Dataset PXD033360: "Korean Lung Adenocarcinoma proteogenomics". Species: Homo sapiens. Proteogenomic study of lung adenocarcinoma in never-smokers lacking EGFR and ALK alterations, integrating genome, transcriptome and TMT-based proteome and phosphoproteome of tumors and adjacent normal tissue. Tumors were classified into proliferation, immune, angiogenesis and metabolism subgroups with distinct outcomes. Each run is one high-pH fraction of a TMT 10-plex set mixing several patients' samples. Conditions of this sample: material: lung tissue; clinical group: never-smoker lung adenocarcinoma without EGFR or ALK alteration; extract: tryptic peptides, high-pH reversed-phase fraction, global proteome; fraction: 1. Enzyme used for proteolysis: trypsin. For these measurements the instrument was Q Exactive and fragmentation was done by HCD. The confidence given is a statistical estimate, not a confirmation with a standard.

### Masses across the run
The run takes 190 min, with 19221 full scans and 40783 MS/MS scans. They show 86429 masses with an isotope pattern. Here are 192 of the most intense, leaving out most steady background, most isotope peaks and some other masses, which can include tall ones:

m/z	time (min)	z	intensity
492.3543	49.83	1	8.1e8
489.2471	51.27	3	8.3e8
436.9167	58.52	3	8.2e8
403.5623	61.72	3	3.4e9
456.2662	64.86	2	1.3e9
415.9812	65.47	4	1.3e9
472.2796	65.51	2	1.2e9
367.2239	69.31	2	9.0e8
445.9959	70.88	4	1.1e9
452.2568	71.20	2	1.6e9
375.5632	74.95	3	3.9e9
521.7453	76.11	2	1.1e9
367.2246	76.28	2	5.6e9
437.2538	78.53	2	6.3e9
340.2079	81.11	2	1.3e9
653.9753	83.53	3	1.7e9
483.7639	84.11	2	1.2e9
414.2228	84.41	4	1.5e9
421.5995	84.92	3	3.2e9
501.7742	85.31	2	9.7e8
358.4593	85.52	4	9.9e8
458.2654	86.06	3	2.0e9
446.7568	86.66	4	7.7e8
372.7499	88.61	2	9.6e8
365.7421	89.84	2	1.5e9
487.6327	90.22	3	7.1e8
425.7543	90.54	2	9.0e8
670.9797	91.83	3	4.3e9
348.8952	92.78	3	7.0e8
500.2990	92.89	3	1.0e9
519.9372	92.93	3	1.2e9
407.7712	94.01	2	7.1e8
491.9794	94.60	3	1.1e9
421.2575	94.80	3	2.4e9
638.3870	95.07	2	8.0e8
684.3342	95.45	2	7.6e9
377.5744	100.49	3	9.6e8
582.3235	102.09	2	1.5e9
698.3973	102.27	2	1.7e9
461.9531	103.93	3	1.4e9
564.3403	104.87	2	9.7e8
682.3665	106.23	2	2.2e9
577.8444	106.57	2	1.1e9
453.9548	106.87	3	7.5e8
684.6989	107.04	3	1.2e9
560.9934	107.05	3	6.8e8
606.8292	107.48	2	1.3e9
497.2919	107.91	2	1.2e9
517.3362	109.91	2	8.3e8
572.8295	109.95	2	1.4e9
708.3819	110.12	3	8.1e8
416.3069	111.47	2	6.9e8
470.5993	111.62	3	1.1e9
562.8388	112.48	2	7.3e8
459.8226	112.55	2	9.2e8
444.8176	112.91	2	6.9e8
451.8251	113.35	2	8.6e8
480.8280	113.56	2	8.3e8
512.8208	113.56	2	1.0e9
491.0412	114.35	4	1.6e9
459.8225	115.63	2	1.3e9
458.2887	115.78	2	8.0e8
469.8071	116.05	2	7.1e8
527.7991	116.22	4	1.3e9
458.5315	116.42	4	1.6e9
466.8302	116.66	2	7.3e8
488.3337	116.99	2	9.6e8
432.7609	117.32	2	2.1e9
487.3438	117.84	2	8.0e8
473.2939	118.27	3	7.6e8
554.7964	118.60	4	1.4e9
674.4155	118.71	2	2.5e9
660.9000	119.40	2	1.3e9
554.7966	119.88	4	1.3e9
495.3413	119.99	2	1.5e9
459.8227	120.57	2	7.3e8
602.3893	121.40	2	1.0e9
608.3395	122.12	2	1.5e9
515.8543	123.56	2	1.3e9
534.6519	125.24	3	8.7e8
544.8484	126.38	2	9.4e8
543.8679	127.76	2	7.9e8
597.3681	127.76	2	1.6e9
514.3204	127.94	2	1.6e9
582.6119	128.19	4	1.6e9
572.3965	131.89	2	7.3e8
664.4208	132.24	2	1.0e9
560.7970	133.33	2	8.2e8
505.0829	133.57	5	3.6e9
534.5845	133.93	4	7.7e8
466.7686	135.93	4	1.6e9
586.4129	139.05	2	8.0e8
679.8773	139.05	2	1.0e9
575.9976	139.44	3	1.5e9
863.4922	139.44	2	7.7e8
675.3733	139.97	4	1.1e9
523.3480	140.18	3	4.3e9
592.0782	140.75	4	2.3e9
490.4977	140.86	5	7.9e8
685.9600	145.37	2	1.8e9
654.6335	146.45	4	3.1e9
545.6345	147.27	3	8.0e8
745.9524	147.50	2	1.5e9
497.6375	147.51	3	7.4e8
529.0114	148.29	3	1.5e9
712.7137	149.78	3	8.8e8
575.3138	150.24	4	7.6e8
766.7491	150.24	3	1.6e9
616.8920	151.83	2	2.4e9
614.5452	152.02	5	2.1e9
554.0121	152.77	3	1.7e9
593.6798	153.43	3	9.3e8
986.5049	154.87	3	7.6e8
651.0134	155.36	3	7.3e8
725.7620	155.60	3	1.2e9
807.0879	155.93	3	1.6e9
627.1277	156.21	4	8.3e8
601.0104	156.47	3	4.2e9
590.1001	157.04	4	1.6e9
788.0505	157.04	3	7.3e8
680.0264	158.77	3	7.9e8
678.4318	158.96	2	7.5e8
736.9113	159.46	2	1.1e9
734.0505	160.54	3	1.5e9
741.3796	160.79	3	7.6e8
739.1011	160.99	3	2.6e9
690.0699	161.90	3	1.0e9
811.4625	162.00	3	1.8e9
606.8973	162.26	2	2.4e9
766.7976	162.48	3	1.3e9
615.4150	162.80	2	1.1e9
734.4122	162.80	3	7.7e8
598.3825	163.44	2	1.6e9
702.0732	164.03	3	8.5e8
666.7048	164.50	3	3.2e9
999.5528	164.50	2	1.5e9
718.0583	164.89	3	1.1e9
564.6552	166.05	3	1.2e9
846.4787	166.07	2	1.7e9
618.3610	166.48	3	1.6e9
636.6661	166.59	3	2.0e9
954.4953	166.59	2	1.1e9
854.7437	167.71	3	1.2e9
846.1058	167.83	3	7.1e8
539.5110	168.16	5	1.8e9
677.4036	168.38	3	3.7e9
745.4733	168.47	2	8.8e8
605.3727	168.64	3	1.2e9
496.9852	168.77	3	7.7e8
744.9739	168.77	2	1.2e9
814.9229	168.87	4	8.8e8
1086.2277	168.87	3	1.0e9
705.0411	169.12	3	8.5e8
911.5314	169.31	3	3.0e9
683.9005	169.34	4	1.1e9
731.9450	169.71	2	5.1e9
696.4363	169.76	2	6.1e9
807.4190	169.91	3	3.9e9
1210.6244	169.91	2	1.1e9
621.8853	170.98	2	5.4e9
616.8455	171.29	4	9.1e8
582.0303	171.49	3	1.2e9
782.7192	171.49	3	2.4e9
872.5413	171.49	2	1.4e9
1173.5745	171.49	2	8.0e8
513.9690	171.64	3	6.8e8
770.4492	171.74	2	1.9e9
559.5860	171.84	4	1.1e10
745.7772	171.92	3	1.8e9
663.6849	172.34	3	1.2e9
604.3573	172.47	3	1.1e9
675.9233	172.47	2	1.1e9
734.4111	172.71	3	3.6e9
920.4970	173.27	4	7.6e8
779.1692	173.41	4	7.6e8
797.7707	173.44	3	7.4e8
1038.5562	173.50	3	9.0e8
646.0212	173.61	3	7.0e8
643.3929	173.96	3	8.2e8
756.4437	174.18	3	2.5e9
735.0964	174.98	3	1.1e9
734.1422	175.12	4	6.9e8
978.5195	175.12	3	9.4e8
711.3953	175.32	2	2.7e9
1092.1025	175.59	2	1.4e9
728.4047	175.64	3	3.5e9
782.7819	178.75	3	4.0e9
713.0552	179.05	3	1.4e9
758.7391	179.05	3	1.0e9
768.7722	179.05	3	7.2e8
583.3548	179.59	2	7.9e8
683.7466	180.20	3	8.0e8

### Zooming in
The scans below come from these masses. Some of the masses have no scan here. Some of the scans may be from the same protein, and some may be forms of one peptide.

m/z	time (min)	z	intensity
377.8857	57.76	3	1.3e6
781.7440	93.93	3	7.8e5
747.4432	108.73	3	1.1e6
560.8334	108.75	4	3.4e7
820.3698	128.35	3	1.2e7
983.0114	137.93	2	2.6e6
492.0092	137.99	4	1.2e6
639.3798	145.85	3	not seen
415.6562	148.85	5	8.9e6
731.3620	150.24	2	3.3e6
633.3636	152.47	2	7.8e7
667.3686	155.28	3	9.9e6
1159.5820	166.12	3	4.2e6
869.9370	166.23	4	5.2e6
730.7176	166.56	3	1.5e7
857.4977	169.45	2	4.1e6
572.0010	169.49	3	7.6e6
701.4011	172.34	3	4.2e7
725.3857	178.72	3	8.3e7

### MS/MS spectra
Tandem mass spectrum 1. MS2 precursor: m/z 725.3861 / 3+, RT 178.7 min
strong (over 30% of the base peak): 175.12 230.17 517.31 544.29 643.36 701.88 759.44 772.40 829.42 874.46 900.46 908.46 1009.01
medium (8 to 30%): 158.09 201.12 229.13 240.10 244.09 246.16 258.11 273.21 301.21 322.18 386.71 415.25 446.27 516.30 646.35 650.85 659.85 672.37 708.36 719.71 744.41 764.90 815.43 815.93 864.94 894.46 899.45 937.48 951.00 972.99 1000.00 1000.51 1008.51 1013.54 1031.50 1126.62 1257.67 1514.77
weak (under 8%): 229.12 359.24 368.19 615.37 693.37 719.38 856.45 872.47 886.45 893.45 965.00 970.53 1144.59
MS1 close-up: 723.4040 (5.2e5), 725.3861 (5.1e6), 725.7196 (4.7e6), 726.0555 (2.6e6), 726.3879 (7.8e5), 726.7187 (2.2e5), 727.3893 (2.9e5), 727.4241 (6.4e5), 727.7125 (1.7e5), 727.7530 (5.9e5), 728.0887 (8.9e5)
Peak identities: 175.12 (y1 +R), 246.16 (y2 +A), 359.24 (y3 +I), 446.27 (y4 +S), 517.31 (y5 +A), 646.35 (y6 +E), 759.44 (y7 +L), 874.46 (y8 +D), 701.88 (y12++), 815.93 (y14++ +VE), 937.48 (y16++ +NE), 301.21 (b1 +[TMT6plex]-A), 415.25 (b2 +N), 544.29 (b3 +E), 643.36 (b4 +V), 772.40 (b5 +E), 900.46 (b6 +Q), 1031.50 (b7 +M), 1144.59 (b8 +I), 650.85 (b9++ +R), 708.36 (b10++ +D), 764.90 (b11++ +L), 829.42 (b12++ +E), 864.94 (b13++ +A), 908.46 (b14++ +S), 965.00 (b15++ +I), 158.09 (y1-NH3), 229.13 (y2-NH3), 856.45 (y8-H2O), 1013.54 (y9-NH3), 1126.62 (y10-NH3), 1257.67 (y11-NH3), 693.37 (y12-NH3++), 1514.77 (y13-NH3), 899.45 (b14-H2O++), 273.21 (a1), 516.30 (a3), 615.37 (a4), 744.41 (a5), 872.47 (a6), 719.38 (parent-H2O+++), 719.71 (parent-NH3+++), 201.12 (int. SI), 229.12 (int. EV), 240.10 (int. EQ-H2O), 244.09 (int. NE), 258.11 (int. EQ), 230.17 (whole tag)
Candidate peptides:
#1 [TMT6plex]-ANEVEQMIRDLEASIAR (prob. 0.99)

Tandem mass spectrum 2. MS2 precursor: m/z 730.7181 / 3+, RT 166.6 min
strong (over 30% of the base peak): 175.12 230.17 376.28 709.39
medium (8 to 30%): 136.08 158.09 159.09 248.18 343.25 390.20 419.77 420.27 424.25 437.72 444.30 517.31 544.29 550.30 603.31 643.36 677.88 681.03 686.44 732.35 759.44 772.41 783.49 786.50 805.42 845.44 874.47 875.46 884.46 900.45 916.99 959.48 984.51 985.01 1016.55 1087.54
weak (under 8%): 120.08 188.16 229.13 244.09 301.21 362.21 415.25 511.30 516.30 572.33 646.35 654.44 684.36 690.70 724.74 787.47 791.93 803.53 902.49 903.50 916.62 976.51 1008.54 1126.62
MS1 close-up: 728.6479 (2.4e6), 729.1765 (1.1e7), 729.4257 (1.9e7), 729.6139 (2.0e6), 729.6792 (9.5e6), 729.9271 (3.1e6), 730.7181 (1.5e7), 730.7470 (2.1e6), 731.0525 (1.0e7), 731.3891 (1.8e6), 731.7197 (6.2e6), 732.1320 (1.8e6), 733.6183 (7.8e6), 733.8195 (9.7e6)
Compared with scan 1, the neutral mass is about 16.00 Da heavier. Recurring here: that scan's b3, b4, b5, y1, y5, y6, y7 and y8.
Peak identities: 175.12 (y1 +R), 517.31 (y5), 646.35 (y6 +E), 759.44 (y7 +L), 874.47 (y8 +D), 572.33 (y10++ +IR), 301.21 (b1 +[TMT6plex]-A), 415.25 (b2 +N), 544.29 (b3 +E), 643.36 (b4 +V), 772.41 (b5 +E), 158.09 (y1-NH3), 229.13 (y2-NH3), 1126.62 (y10-NH3), 516.30 (a3), 709.39 (parent-CH4SO+++), 230.17 (whole tag)
Candidate peptides:
#1 [TMT6plex]-ANEVEQM[Oxidation]IRDLEASIAR (prob. 0.99)

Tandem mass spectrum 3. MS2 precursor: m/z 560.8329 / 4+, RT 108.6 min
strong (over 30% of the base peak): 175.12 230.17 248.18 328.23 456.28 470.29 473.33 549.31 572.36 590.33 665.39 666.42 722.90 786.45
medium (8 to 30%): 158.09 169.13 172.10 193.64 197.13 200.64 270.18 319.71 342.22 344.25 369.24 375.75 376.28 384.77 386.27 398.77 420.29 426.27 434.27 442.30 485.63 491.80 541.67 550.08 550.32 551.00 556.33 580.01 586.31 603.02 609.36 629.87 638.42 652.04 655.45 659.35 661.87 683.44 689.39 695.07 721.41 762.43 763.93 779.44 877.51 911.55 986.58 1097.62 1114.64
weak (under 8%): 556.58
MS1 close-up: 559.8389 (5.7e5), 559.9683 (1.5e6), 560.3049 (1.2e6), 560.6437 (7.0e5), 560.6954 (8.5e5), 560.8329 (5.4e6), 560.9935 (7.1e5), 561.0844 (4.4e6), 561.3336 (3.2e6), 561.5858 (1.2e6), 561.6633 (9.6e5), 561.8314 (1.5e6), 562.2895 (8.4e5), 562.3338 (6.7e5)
Peak identities: 175.12 (y1 +R), 590.33 (y5), 689.39 (y6 +V), 786.45 (y7 +P), 572.36 (y8++ +K[TMT6plex]), 629.87 (y9++ +D), 665.39 (y10++ +A), 722.90 (y11++ +D), 779.44 (y12++ +I), 877.51 (y14++ +PV), 386.27 (b1 +[TMT6plex]-R), 193.64 (b1++), 683.44 (b4 +TPV), 342.22 (b4++), 398.77 (b5++ +I), 911.55 (b6 +D), 456.28 (b6++), 491.80 (b7++ +A), 1097.62 (b8 +D), 549.31 (b8++), 485.63 (b9+++ +K[TMT6plex]), 551.00 (b11+++ +PV), 580.01 (b12+++ +S), 158.09 (y1-NH3), 470.29 (b2-NH3), 666.42 (b4-NH3), 655.45 (a4), 556.33 (parent-H2O++++), 556.58 (parent-NH3++++), 169.13 (int. PV-CO), 197.13 (int. PV), 659.35 (int. DADK[TMT6plex]), 230.17 (whole tag)
Candidate peptides:
#1 [TMT6plex]-RTPVIDADK[TMT6plex]PVSSQLR (prob. 0.99)

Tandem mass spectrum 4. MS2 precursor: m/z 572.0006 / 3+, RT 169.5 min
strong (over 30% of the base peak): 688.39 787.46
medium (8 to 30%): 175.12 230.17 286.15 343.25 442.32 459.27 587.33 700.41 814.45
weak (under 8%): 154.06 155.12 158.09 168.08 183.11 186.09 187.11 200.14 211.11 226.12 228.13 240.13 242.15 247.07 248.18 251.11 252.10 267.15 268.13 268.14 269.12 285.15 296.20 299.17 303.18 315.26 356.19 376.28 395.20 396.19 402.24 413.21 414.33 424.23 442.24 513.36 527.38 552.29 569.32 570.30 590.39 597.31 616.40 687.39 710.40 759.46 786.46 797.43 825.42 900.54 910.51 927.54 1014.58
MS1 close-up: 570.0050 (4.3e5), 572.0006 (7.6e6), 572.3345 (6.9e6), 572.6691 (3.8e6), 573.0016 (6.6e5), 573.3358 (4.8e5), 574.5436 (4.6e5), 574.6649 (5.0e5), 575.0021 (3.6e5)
Peak identities: 175.12 (y1 +R), 303.18 (y2 +Q), 402.24 (y3 +V), 459.27 (y4 +G), 587.33 (y5 +Q), 700.41 (y6 +I), 814.45 (y7 +N), 927.54 (y8 +L), 343.25 (b1 +[TMT6plex]-L), 442.32 (b2 +V), 688.39 (b4 +MD), 787.46 (b5 +V), 900.54 (b6 +L), 1014.58 (b7 +N), 158.09 (y1-NH3), 286.15 (y2-NH3), 442.24 (y4-NH3), 570.30 (y5-NH3), 797.43 (y7-NH3), 910.51 (y8-NH3), 315.26 (a1), 414.33 (a2), 759.46 (a5), 186.09 (int. QG), 200.14 (int. LN-CO), 228.13 (int. LN), 242.15 (int. IQ), 247.07 (int. MD), 285.15 (int. QGV), 299.17 (int. IQG), 356.19 (int. NIQ), 413.21 (int. NIQG), 230.17 (whole tag)
Candidate peptides:
#1 [TMT6plex]-LVMDVLNIQGVQR (prob. 0.99)

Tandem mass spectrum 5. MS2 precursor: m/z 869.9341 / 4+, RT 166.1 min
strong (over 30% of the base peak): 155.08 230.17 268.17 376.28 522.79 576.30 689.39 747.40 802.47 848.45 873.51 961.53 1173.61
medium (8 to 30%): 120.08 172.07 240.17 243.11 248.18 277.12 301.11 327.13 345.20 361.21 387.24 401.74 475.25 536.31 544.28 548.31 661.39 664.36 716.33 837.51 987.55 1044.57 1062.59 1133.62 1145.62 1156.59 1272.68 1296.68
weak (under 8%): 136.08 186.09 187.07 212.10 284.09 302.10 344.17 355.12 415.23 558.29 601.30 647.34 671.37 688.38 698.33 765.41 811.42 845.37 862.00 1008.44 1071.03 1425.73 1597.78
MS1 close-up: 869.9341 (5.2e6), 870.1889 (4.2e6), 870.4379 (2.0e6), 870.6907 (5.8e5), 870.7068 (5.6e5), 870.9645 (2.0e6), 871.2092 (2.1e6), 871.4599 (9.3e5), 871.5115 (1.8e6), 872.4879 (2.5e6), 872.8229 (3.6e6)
Peak identities: 376.28 (y1 +K[TMT6plex]), 536.31 (y2 +C[Carbamidomethyl]), 664.36 (y3 +Q), 765.41 (y4 +T), 361.21 (b1 +[TMT6plex]-M), 475.25 (b2 +N), 576.30 (b3 +T), 689.39 (b4 +L), 802.47 (b5 +L), 873.51 (b6 +A), 987.55 (b7 +N), 1044.57 (b8 +G), 1173.61 (b9 +E), 1272.68 (b10 +V), 647.34 (y3-NH3), 747.40 (y4-H2O), 848.45 (y5-CH4SO), 961.53 (y6-CH4SO), 1062.59 (y7-CH4SO), 1133.62 (y8-CH4SO), 1296.68 (y9-CH4SO), 1425.73 (y10-CH4SO), 1597.78 (y12-CH4SO), 558.29 (b3-H2O), 671.37 (b4-H2O), 1156.59 (b9-NH3), 548.31 (a3), 661.39 (a4), 1145.62 (a9), 155.08 (int. PG), 172.07 (int. NG), 186.09 (int. AN), 187.07 (int. GE), 243.11 (int. ANG), 268.17 (int. PGL), 277.12 (int. FE), 284.09 (int. EGD-H2O), 301.11 (int. NGE), 302.10 (int. EGD), 415.23 (int. PGLF), 544.28 (int. PGLFE), 601.30 (int. PGLFEG), 120.08 (immonium F), 136.08 (immonium Y), 230.17 (whole tag)
Candidate peptides:
#1 [TMT6plex]-MNTLLANGEVPGLFEGDEYATLM[Oxidation]TQC[Carbamidomethyl]K[TMT6plex] (prob. 0.98)

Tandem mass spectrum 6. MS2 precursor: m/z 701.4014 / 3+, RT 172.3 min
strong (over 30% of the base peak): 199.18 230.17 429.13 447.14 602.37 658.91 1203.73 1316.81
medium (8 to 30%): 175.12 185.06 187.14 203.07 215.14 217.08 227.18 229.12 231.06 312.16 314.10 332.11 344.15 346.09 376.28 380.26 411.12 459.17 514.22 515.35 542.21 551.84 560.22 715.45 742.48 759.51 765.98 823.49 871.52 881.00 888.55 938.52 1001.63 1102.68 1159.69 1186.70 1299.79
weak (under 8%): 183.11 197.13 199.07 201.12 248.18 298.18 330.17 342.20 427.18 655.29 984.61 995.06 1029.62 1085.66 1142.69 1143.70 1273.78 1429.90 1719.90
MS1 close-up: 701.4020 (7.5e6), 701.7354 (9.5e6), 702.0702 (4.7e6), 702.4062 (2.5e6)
Peak identities: 175.12 (y1 +R), 759.51 (y4 +NLK[TMT6plex]), 380.26 (y4++), 888.55 (y5 +E), 1001.63 (y6 +L), 1102.68 (y7 +T), 551.84 (y7++), 1203.73 (y8 +T), 602.37 (y8++), 1316.81 (y9 +I), 658.91 (y9++), 1429.90 (y10 +I), 715.45 (y10++), 765.98 (y11++ +T), 823.49 (y12++ +D), 881.00 (y13++ +D), 938.52 (y14++ +D), 995.06 (y15++ +L), 227.18 (b2 +IL), 342.20 (b3 +D), 515.35 (y2-NH3), 742.48 (y4-NH3), 871.52 (y5-NH3), 984.61 (y6-NH3), 1085.66 (y7-NH3), 1186.70 (y8-NH3), 1299.79 (y9-NH3), 655.29 (b6-H2O), 199.18 (a2), 187.14 (int. TI-CO), 197.13 (int. TI-H2O), 199.07 (int. DT-H2O), 201.12 (int. LD-CO), 203.07 (int. DD-CO), 215.14 (int. TI), 217.08 (int. DT), 229.12 (int. LD), 231.06 (int. DD), 312.16 (int. DTI-H2O), 314.10 (int. DDT-H2O), 330.17 (int. DTI), 332.11 (int. DDT), 344.15 (int. LDD), 346.09 (int. DDD), 447.14 (int. DDDT), 459.17 (int. LDDD), 230.17 (whole tag)
Candidate peptides:
#1 ILDDDTIITTLENLK[TMT6plex]R (prob. 0.99)

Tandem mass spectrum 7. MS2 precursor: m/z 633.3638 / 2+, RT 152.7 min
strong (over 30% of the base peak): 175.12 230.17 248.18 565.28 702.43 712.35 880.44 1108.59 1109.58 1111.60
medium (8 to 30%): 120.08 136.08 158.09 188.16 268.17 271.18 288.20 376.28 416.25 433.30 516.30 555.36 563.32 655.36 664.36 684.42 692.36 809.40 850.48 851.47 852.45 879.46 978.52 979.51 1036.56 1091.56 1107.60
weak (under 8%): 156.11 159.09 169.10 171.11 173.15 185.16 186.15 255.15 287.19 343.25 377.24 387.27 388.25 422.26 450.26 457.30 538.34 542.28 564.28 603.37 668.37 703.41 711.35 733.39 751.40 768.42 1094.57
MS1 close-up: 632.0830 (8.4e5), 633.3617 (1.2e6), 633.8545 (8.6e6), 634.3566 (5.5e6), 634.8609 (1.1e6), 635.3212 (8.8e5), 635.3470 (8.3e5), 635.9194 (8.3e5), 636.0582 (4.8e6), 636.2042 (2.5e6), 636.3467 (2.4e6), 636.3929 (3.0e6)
Peak identities: 175.12 (y1 +R), 288.20 (y2 +I), 387.27 (y3 +V), 703.41 (y6 +TSQ), 850.48 (y7 +F), 416.25 (b1 +[TMT6plex]-W), 563.32 (b2 +F), 664.36 (b3 +T), 751.40 (b4 +S), 879.46 (b5 +Q), 978.52 (b6 +V), 158.09 (y1-NH3), 271.18 (y2-NH3), 733.39 (b4-H2O), 388.25 (a1), 120.08 (immonium F), 159.09 (immonium W), 230.17 (whole tag)
Candidate peptides:
#1 [TMT6plex]-WFTSQVIR (prob. 0.99)

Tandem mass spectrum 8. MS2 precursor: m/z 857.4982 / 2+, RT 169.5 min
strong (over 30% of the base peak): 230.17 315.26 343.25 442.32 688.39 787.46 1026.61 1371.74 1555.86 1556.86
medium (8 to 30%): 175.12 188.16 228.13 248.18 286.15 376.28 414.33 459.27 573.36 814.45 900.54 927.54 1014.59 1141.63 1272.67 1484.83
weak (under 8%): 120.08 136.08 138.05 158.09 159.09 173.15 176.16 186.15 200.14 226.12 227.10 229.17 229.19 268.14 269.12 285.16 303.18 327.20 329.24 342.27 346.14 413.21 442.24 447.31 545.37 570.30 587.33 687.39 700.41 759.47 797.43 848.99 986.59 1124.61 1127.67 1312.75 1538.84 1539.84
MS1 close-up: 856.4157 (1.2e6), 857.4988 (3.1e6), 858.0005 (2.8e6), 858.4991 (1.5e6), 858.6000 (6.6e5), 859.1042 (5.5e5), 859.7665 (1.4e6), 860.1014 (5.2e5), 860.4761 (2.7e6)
The same neutral mass as scan 4, in a different charge state and at about the same time. Shared peaks include that scan's b7, y1, y2, y4, y5, y6, y7 and y8.
Peak identities: 175.12 (y1 +R), 303.18 (y2 +Q), 459.27 (y4 +GV), 587.33 (y5 +Q), 700.41 (y6 +I), 814.45 (y7 +N), 927.54 (y8 +L), 1026.61 (y9 +V), 1141.63 (y10 +D), 1272.67 (y11 +M), 1371.74 (y12 +V), 343.25 (b1 +[TMT6plex]-L), 442.32 (b2 +V), 573.36 (b3 +M), 688.39 (b4 +D), 787.46 (b5 +V), 900.54 (b6 +L), 1014.59 (b7 +N), 1127.67 (b8 +I), 1312.75 (b10 +QG), 158.09 (y1-NH3), 286.15 (y2-NH3), 442.24 (y4-NH3), 570.30 (y5-NH3), 797.43 (y7-NH3), 1124.61 (y10-NH3), 315.26 (a1), 414.33 (a2), 545.37 (a3), 759.47 (a5), 986.59 (a7), 848.99 (parent-NH3++), 200.14 (int. LN-CO), 228.13 (int. LN), 285.16 (int. QGV), 327.20 (int. VLN), 346.14 (int. VMD), 413.21 (int. NIQG), 230.17 (whole tag)
Candidate peptides:
#1 [TMT6plex]-LVMDVLNIQGVQR (prob. 0.99)

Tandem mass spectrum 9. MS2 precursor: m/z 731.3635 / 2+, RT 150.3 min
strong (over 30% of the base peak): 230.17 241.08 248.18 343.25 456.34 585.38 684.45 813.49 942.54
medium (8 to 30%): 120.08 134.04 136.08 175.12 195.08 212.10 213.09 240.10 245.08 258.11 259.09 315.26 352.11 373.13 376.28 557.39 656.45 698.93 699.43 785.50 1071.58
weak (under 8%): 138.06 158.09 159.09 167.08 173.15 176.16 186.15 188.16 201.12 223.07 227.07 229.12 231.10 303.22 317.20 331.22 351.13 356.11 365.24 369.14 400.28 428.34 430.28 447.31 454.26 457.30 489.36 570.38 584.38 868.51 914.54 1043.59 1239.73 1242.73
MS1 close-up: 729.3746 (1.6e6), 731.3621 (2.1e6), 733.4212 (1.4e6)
Peak identities: 134.04 (y1 +D), 343.25 (b1 +[TMT6plex]-I), 456.34 (b2 +I), 585.38 (b3 +E), 684.45 (b4 +V), 813.49 (b5 +E), 942.54 (b6 +E), 1071.58 (b7 +E), 245.08 (y2-H2O), 373.13 (y3-H2O), 315.26 (a1), 428.34 (a2), 557.39 (a3), 656.45 (a4), 785.50 (a5), 914.54 (a6), 1043.59 (a7), 201.12 (int. EV-CO), 229.12 (int. EV), 231.10 (int. EE-CO), 240.10 (int. EQ-H2O), 241.08 (int. EE-H2O), 258.11 (int. EQ), 259.09 (int. EE), 230.17 (whole tag)
Candidate peptides:
#1 [TMT6plex]-IIEVEEEQED (prob. 0.99)

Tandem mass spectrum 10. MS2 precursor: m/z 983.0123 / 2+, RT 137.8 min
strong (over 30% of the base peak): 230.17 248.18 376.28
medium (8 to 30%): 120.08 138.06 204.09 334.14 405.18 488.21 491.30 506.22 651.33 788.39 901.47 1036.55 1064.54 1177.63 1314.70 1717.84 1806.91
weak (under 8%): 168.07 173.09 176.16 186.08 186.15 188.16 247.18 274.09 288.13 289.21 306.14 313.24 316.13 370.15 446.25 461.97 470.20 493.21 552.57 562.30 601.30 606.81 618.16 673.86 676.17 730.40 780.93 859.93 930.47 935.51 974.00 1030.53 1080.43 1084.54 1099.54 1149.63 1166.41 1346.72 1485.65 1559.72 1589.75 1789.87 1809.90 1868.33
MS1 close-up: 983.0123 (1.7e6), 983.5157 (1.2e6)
Peak identities: 376.28 (y1 +K[TMT6plex]), 491.30 (y2 +D), 651.33 (y3 +C[Carbamidomethyl]), 788.39 (y4 +H), 901.47 (y5 +L), 1030.53 (y6 +E), 935.51 (b7), 1064.54 (b8 +E), 1177.63 (b9 +L), 1314.70 (b10 +H), 1589.75 (b12 +C[Carbamidomethyl]D), 1099.54 (y7-H2O), 606.81 (y8-H2O++), 1036.55 (a8), 1149.63 (a9), 974.00 (parent-H2O++), 120.08 (immonium F), 230.17 (whole tag)
Candidate peptides:
#1 [TMT6plex]-GTFAQ[Deamidated]LSELHC[Carbamidomethyl]DK[TMT6plex] (prob. 0.90)

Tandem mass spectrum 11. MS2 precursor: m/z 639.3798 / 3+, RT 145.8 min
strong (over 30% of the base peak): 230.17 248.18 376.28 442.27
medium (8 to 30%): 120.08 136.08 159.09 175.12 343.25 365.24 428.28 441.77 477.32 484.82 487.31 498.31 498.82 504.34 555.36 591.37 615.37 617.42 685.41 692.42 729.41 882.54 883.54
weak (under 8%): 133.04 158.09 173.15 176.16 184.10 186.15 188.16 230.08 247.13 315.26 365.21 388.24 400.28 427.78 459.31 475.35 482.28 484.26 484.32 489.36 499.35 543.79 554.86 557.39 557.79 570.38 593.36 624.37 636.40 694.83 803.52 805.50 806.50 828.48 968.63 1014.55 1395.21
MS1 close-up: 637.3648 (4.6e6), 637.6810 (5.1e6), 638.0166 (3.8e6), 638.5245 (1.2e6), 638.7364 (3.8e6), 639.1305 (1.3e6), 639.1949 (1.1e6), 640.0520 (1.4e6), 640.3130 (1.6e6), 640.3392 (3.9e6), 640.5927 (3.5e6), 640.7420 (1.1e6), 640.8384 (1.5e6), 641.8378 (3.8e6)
Peak identities: 376.28 (y1 +K[TMT6plex]), 504.34 (y2 +Q), 617.42 (y3 +L), 803.52 (y5 +SV), 388.24 (b2 +[TMT6plex]-SA), 487.31 (b3 +V), 615.37 (b4 +Q), 729.41 (b5 +N), 828.48 (b6 +V), 1014.55 (b8 +AD), 459.31 (a3), 230.17 (whole tag)
Candidate peptides:
#1 [TMT6plex]-SAVQNVADVSVLQK[TMT6plex] (prob. 0.99)

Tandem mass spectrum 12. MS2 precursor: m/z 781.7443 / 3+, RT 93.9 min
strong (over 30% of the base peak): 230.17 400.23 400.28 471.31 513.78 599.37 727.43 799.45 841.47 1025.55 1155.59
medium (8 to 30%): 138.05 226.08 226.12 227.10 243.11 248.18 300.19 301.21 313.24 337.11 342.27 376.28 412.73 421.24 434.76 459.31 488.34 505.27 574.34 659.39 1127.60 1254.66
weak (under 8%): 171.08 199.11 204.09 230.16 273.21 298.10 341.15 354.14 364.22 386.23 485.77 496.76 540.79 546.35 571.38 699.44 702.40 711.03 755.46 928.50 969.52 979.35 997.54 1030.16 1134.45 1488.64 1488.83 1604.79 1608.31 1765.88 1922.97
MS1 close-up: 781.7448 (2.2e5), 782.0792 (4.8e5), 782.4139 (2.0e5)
Peak identities: 376.28 (y1 +K[TMT6plex]), 301.21 (b1 +[TMT6plex]-A), 400.28 (b2 +V), 471.31 (b3 +A), 599.37 (b4 +Q), 727.43 (b5 +Q), 841.47 (b6 +N), 969.52 (b7 +Q), 1155.59 (b9 +GE), 1254.66 (b10 +V), 459.31 (y2-CH4SO), 574.34 (y3-CH4SO), 702.40 (y4-CH4SO), 799.45 (y5-CH4SO), 1025.55 (y7-CH4SO), 273.21 (a1), 571.38 (a4), 699.44 (a5), 1127.60 (a9), 341.15 (int. PQD), 230.17 (whole tag)
Candidate peptides:
#1 [TMT6plex]-AVAQQNQGEVPEPQDM[Oxidation]K[TMT6plex] (prob. 0.75)
#2 [TMT6plex]-AVAQQNQGEVPEP[Oxidation]QDMK[TMT6plex] (prob. 0.05)
#3 [TMT6plex]-AVAQQNQGEVP[Oxidation]EPQDMK[TMT6plex] (prob. 0.05)
The fragments leave the site open.

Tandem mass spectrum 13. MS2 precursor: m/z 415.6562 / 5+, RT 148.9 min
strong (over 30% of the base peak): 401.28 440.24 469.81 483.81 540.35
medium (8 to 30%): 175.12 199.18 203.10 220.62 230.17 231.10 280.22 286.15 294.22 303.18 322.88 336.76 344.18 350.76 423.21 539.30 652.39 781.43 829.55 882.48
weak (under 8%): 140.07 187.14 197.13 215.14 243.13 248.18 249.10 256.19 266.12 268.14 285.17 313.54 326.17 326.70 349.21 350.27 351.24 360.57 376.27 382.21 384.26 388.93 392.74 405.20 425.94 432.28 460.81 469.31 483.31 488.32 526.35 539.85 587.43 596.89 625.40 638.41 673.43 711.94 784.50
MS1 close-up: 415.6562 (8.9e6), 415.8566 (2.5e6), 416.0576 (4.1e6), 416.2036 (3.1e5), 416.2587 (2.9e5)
Peak identities: 175.12 (y1 +R), 303.18 (y2 +Q), 440.24 (y3 +H), 220.62 (y3++), 539.30 (y4 +V), 652.39 (y5 +L), 326.70 (y5++), 781.43 (y6 +E), 882.48 (y7 +T), 587.43 (b1 +[TMT6plex]-K[TMT6plex]), 294.22 (b1++), 350.76 (b2++ +L), 829.55 (b3 +E), 483.81 (b4++ +H), 322.88 (b4+++), 540.35 (b5++ +L), 360.57 (b5+++), 596.89 (b6++ +I), 711.94 (b8++ +TE), 285.17 (y2-H2O), 286.15 (y2-NH3), 423.21 (y3-NH3), 382.21 (y6-H2O++), 638.41 (b7-H2O++), 187.14 (int. IT-CO), 197.13 (int. IT-H2O), 203.10 (int. TE-CO), 215.14 (int. IT), 231.10 (int. TE), 243.13 (int. LE), 266.12 (int. HQ), 326.17 (int. ITE-H2O), 344.18 (int. ITE), 230.17 (whole tag)
Candidate peptides:
#1 [TMT6plex]-K[TMT6plex]LEHLITELVHQR (prob. 0.99)

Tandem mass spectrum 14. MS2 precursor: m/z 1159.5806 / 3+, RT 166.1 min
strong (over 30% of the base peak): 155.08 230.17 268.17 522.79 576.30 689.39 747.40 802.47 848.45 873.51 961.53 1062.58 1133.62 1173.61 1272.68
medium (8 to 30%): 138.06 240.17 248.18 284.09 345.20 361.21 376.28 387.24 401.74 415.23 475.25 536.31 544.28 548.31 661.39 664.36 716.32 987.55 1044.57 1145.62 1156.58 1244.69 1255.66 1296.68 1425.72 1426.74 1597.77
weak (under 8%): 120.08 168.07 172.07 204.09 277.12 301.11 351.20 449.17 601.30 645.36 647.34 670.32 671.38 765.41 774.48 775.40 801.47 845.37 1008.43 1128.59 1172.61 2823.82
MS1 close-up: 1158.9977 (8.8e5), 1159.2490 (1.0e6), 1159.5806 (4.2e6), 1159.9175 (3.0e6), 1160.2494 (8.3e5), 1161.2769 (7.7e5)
The same neutral mass as scan 5, at another charge and at about the same time. Recurring here: scan 5's b7, b8, b9, b10, y1, y2, y3 and y4.
Peak identities: 376.28 (y1 +K[TMT6plex]), 536.31 (y2 +C[Carbamidomethyl]), 664.36 (y3 +Q), 765.41 (y4 +T), 361.21 (b1 +[TMT6plex]-M), 475.25 (b2 +N), 576.30 (b3 +T), 689.39 (b4 +L), 802.47 (b5 +L), 873.51 (b6 +A), 987.55 (b7 +N), 1044.57 (b8 +G), 1173.61 (b9 +E), 1272.68 (b10 +V), 1426.74 (b12 +PG), 647.34 (y3-NH3), 747.40 (y4-H2O), 848.45 (y5-CH4SO), 961.53 (y6-CH4SO), 1062.58 (y7-CH4SO), 1133.62 (y8-CH4SO), 1296.68 (y9-CH4SO), 1425.72 (y10-CH4SO), 1597.77 (y12-CH4SO), 671.38 (b4-H2O), 1156.58 (b9-NH3), 1255.66 (b10-NH3), 548.31 (a3), 661.39 (a4), 774.48 (a5), 1145.62 (a9), 1244.69 (a10), 155.08 (int. PG), 172.07 (int. NG), 268.17 (int. PGL), 277.12 (int. FE), 301.11 (int. NGE), 415.23 (int. PGLF), 449.17 (int. FEGD), 544.28 (int. PGLFE), 601.30 (int. PGLFEG), 120.08 (immonium F), 230.17 (whole tag)
Candidate peptides:
#1 [TMT6plex]-MNTLLANGEVPGLFEGDEYATLM[Oxidation]TQC[Carbamidomethyl]K[TMT6plex] (prob. 0.99)

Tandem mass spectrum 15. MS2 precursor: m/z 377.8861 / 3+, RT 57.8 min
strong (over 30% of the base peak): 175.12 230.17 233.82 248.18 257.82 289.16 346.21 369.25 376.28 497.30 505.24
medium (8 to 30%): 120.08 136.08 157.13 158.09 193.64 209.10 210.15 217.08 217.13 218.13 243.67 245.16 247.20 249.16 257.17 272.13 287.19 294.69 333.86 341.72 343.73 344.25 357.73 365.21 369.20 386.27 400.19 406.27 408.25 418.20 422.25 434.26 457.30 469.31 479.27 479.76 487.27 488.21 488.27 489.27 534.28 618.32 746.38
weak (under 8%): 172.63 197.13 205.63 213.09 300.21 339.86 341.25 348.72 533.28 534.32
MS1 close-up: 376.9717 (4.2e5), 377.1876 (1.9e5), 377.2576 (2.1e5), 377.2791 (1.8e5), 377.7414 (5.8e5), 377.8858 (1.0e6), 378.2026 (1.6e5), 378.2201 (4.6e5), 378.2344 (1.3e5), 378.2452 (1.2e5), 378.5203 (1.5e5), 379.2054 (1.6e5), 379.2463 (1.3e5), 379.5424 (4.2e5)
Peak identities: 175.12 (y1 +R), 289.16 (y2 +N), 418.20 (y3 +E), 505.24 (y4 +S), 618.32 (y5 +L), 746.38 (y6 +Q), 386.27 (b1 +[TMT6plex]-R), 193.64 (b1++), 357.73 (b4++ +QLS), 422.25 (b5++ +E), 479.27 (b6++ +N), 158.09 (y1-NH3), 272.13 (y2-NH3), 400.19 (y3-H2O), 488.21 (y4-NH3), 497.30 (b2-NH3), 249.16 (b2-NH3++), 348.72 (b4-H2O++), 230.17 (whole tag)
Candidate peptides:
#1 [TMT6plex]-RQLSENR (prob. 0.99)

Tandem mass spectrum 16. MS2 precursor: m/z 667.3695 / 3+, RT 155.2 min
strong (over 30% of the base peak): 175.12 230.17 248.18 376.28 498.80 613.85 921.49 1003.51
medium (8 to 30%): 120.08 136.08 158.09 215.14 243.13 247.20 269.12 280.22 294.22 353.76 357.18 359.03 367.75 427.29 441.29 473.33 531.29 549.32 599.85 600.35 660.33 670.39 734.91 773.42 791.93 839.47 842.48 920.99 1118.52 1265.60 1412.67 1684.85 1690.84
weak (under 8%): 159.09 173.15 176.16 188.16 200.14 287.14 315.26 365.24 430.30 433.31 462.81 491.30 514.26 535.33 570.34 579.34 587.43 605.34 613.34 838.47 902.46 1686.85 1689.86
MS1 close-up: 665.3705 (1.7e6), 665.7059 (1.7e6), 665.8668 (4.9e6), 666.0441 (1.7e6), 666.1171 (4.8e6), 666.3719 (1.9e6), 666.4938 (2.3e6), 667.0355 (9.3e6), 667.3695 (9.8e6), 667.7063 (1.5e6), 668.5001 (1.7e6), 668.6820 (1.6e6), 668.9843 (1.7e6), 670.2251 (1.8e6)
Peak identities: 175.12 (y1 +R), 531.29 (y4 +NLE), 660.33 (y5 +E), 773.42 (y6 +L), 902.46 (y7 +E), 1003.51 (y8 +T), 1118.52 (y9 +D), 1265.60 (y10 +F), 1412.67 (y11 +F), 587.43 (b1 +[TMT6plex]-K[TMT6plex]), 294.22 (b1++), 367.75 (b2++ +F), 441.29 (b3++ +F), 498.80 (b4++ +D), 549.32 (b5++ +T), 613.85 (b6++ +E), 670.39 (b7++ +L), 734.91 (b8++ +E), 791.93 (b9++ +N), 158.09 (y1-NH3), 287.14 (y2-NH3), 514.26 (y4-NH3), 839.47 (b10-H2O++), 215.14 (int. EL-CO), 243.13 (int. EL), 357.18 (int. LEN), 120.08 (immonium F), 230.17 (whole tag)
Candidate peptides:
#1 [TMT6plex]-K[TMT6plex]FFDTELENLER at M+1 (prob. 0.99)

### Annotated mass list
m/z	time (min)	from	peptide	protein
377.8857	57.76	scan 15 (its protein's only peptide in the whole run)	[TMT6plex]-RQLSENR	PCM1 (rests on one peptide)
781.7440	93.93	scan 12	[TMT6plex]-AVAQQNQGEVPEPQDM[Oxidation]K[TMT6plex] (site uncertain)	DYNC1H1
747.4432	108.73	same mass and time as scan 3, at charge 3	[TMT6plex]-RTPVIDADK[TMT6plex]PVSSQLR	DYNC1H1
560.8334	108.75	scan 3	[TMT6plex]-RTPVIDADK[TMT6plex]PVSSQLR	DYNC1H1
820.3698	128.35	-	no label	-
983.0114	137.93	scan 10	[TMT6plex]-GTFAQ[Deamidated]LSELHC[Carbamidomethyl]DK[TMT6plex]	HBG2 (or a close relative)
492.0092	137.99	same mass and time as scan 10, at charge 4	[TMT6plex]-GTFAQ[Deamidated]LSELHC[Carbamidomethyl]DK[TMT6plex]	HBG2 (or a close relative)
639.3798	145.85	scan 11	[TMT6plex]-SAVQNVADVSVLQK[TMT6plex]	DYNC1H1
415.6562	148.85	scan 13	[TMT6plex]-K[TMT6plex]LEHLITELVHQR	DYNC1H1
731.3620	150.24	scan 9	[TMT6plex]-IIEVEEEQED	FBLN1
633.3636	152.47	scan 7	[TMT6plex]-WFTSQVIR	DYNC1H1
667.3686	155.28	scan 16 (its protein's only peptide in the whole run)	[TMT6plex]-K[TMT6plex]FFDTELENLER at M+1	STK10 (rests on one peptide)
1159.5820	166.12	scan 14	[TMT6plex]-MNTLLANGEVPGLFEGDEYATLM[Oxidation]TQC[Carbamidomethyl]K[TMT6plex]	DYNC1H1
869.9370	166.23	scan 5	[TMT6plex]-MNTLLANGEVPGLFEGDEYATLM[Oxidation]TQC[Carbamidomethyl]K[TMT6plex]	DYNC1H1
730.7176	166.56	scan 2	[TMT6plex]-ANEVEQM[Oxidation]IRDLEASIAR	DYNC1H1
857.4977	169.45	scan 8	[TMT6plex]-LVMDVLNIQGVQR	DYNC1H1
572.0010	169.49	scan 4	[TMT6plex]-LVMDVLNIQGVQR	DYNC1H1
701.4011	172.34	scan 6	ILDDDTIITTLENLK[TMT6plex]R	DYNC1H1
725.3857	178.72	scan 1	[TMT6plex]-ANEVEQMIRDLEASIAR	DYNC1H1

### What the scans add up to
- Scans 1, 2, 3, 4, 5, 6, 7, 8, 11, 12, 13 and 14: 9 peptides of Cytoplasmic dynein 1 heavy chain 1 (DYNC1H1, Q14204). These scans cover residues 19-32, 121-136, 490-506, 1587-1599, 1807-1819, 3008-3034, 3053-3060, 3430-3446 and 3760-3775 of its 4646 residues.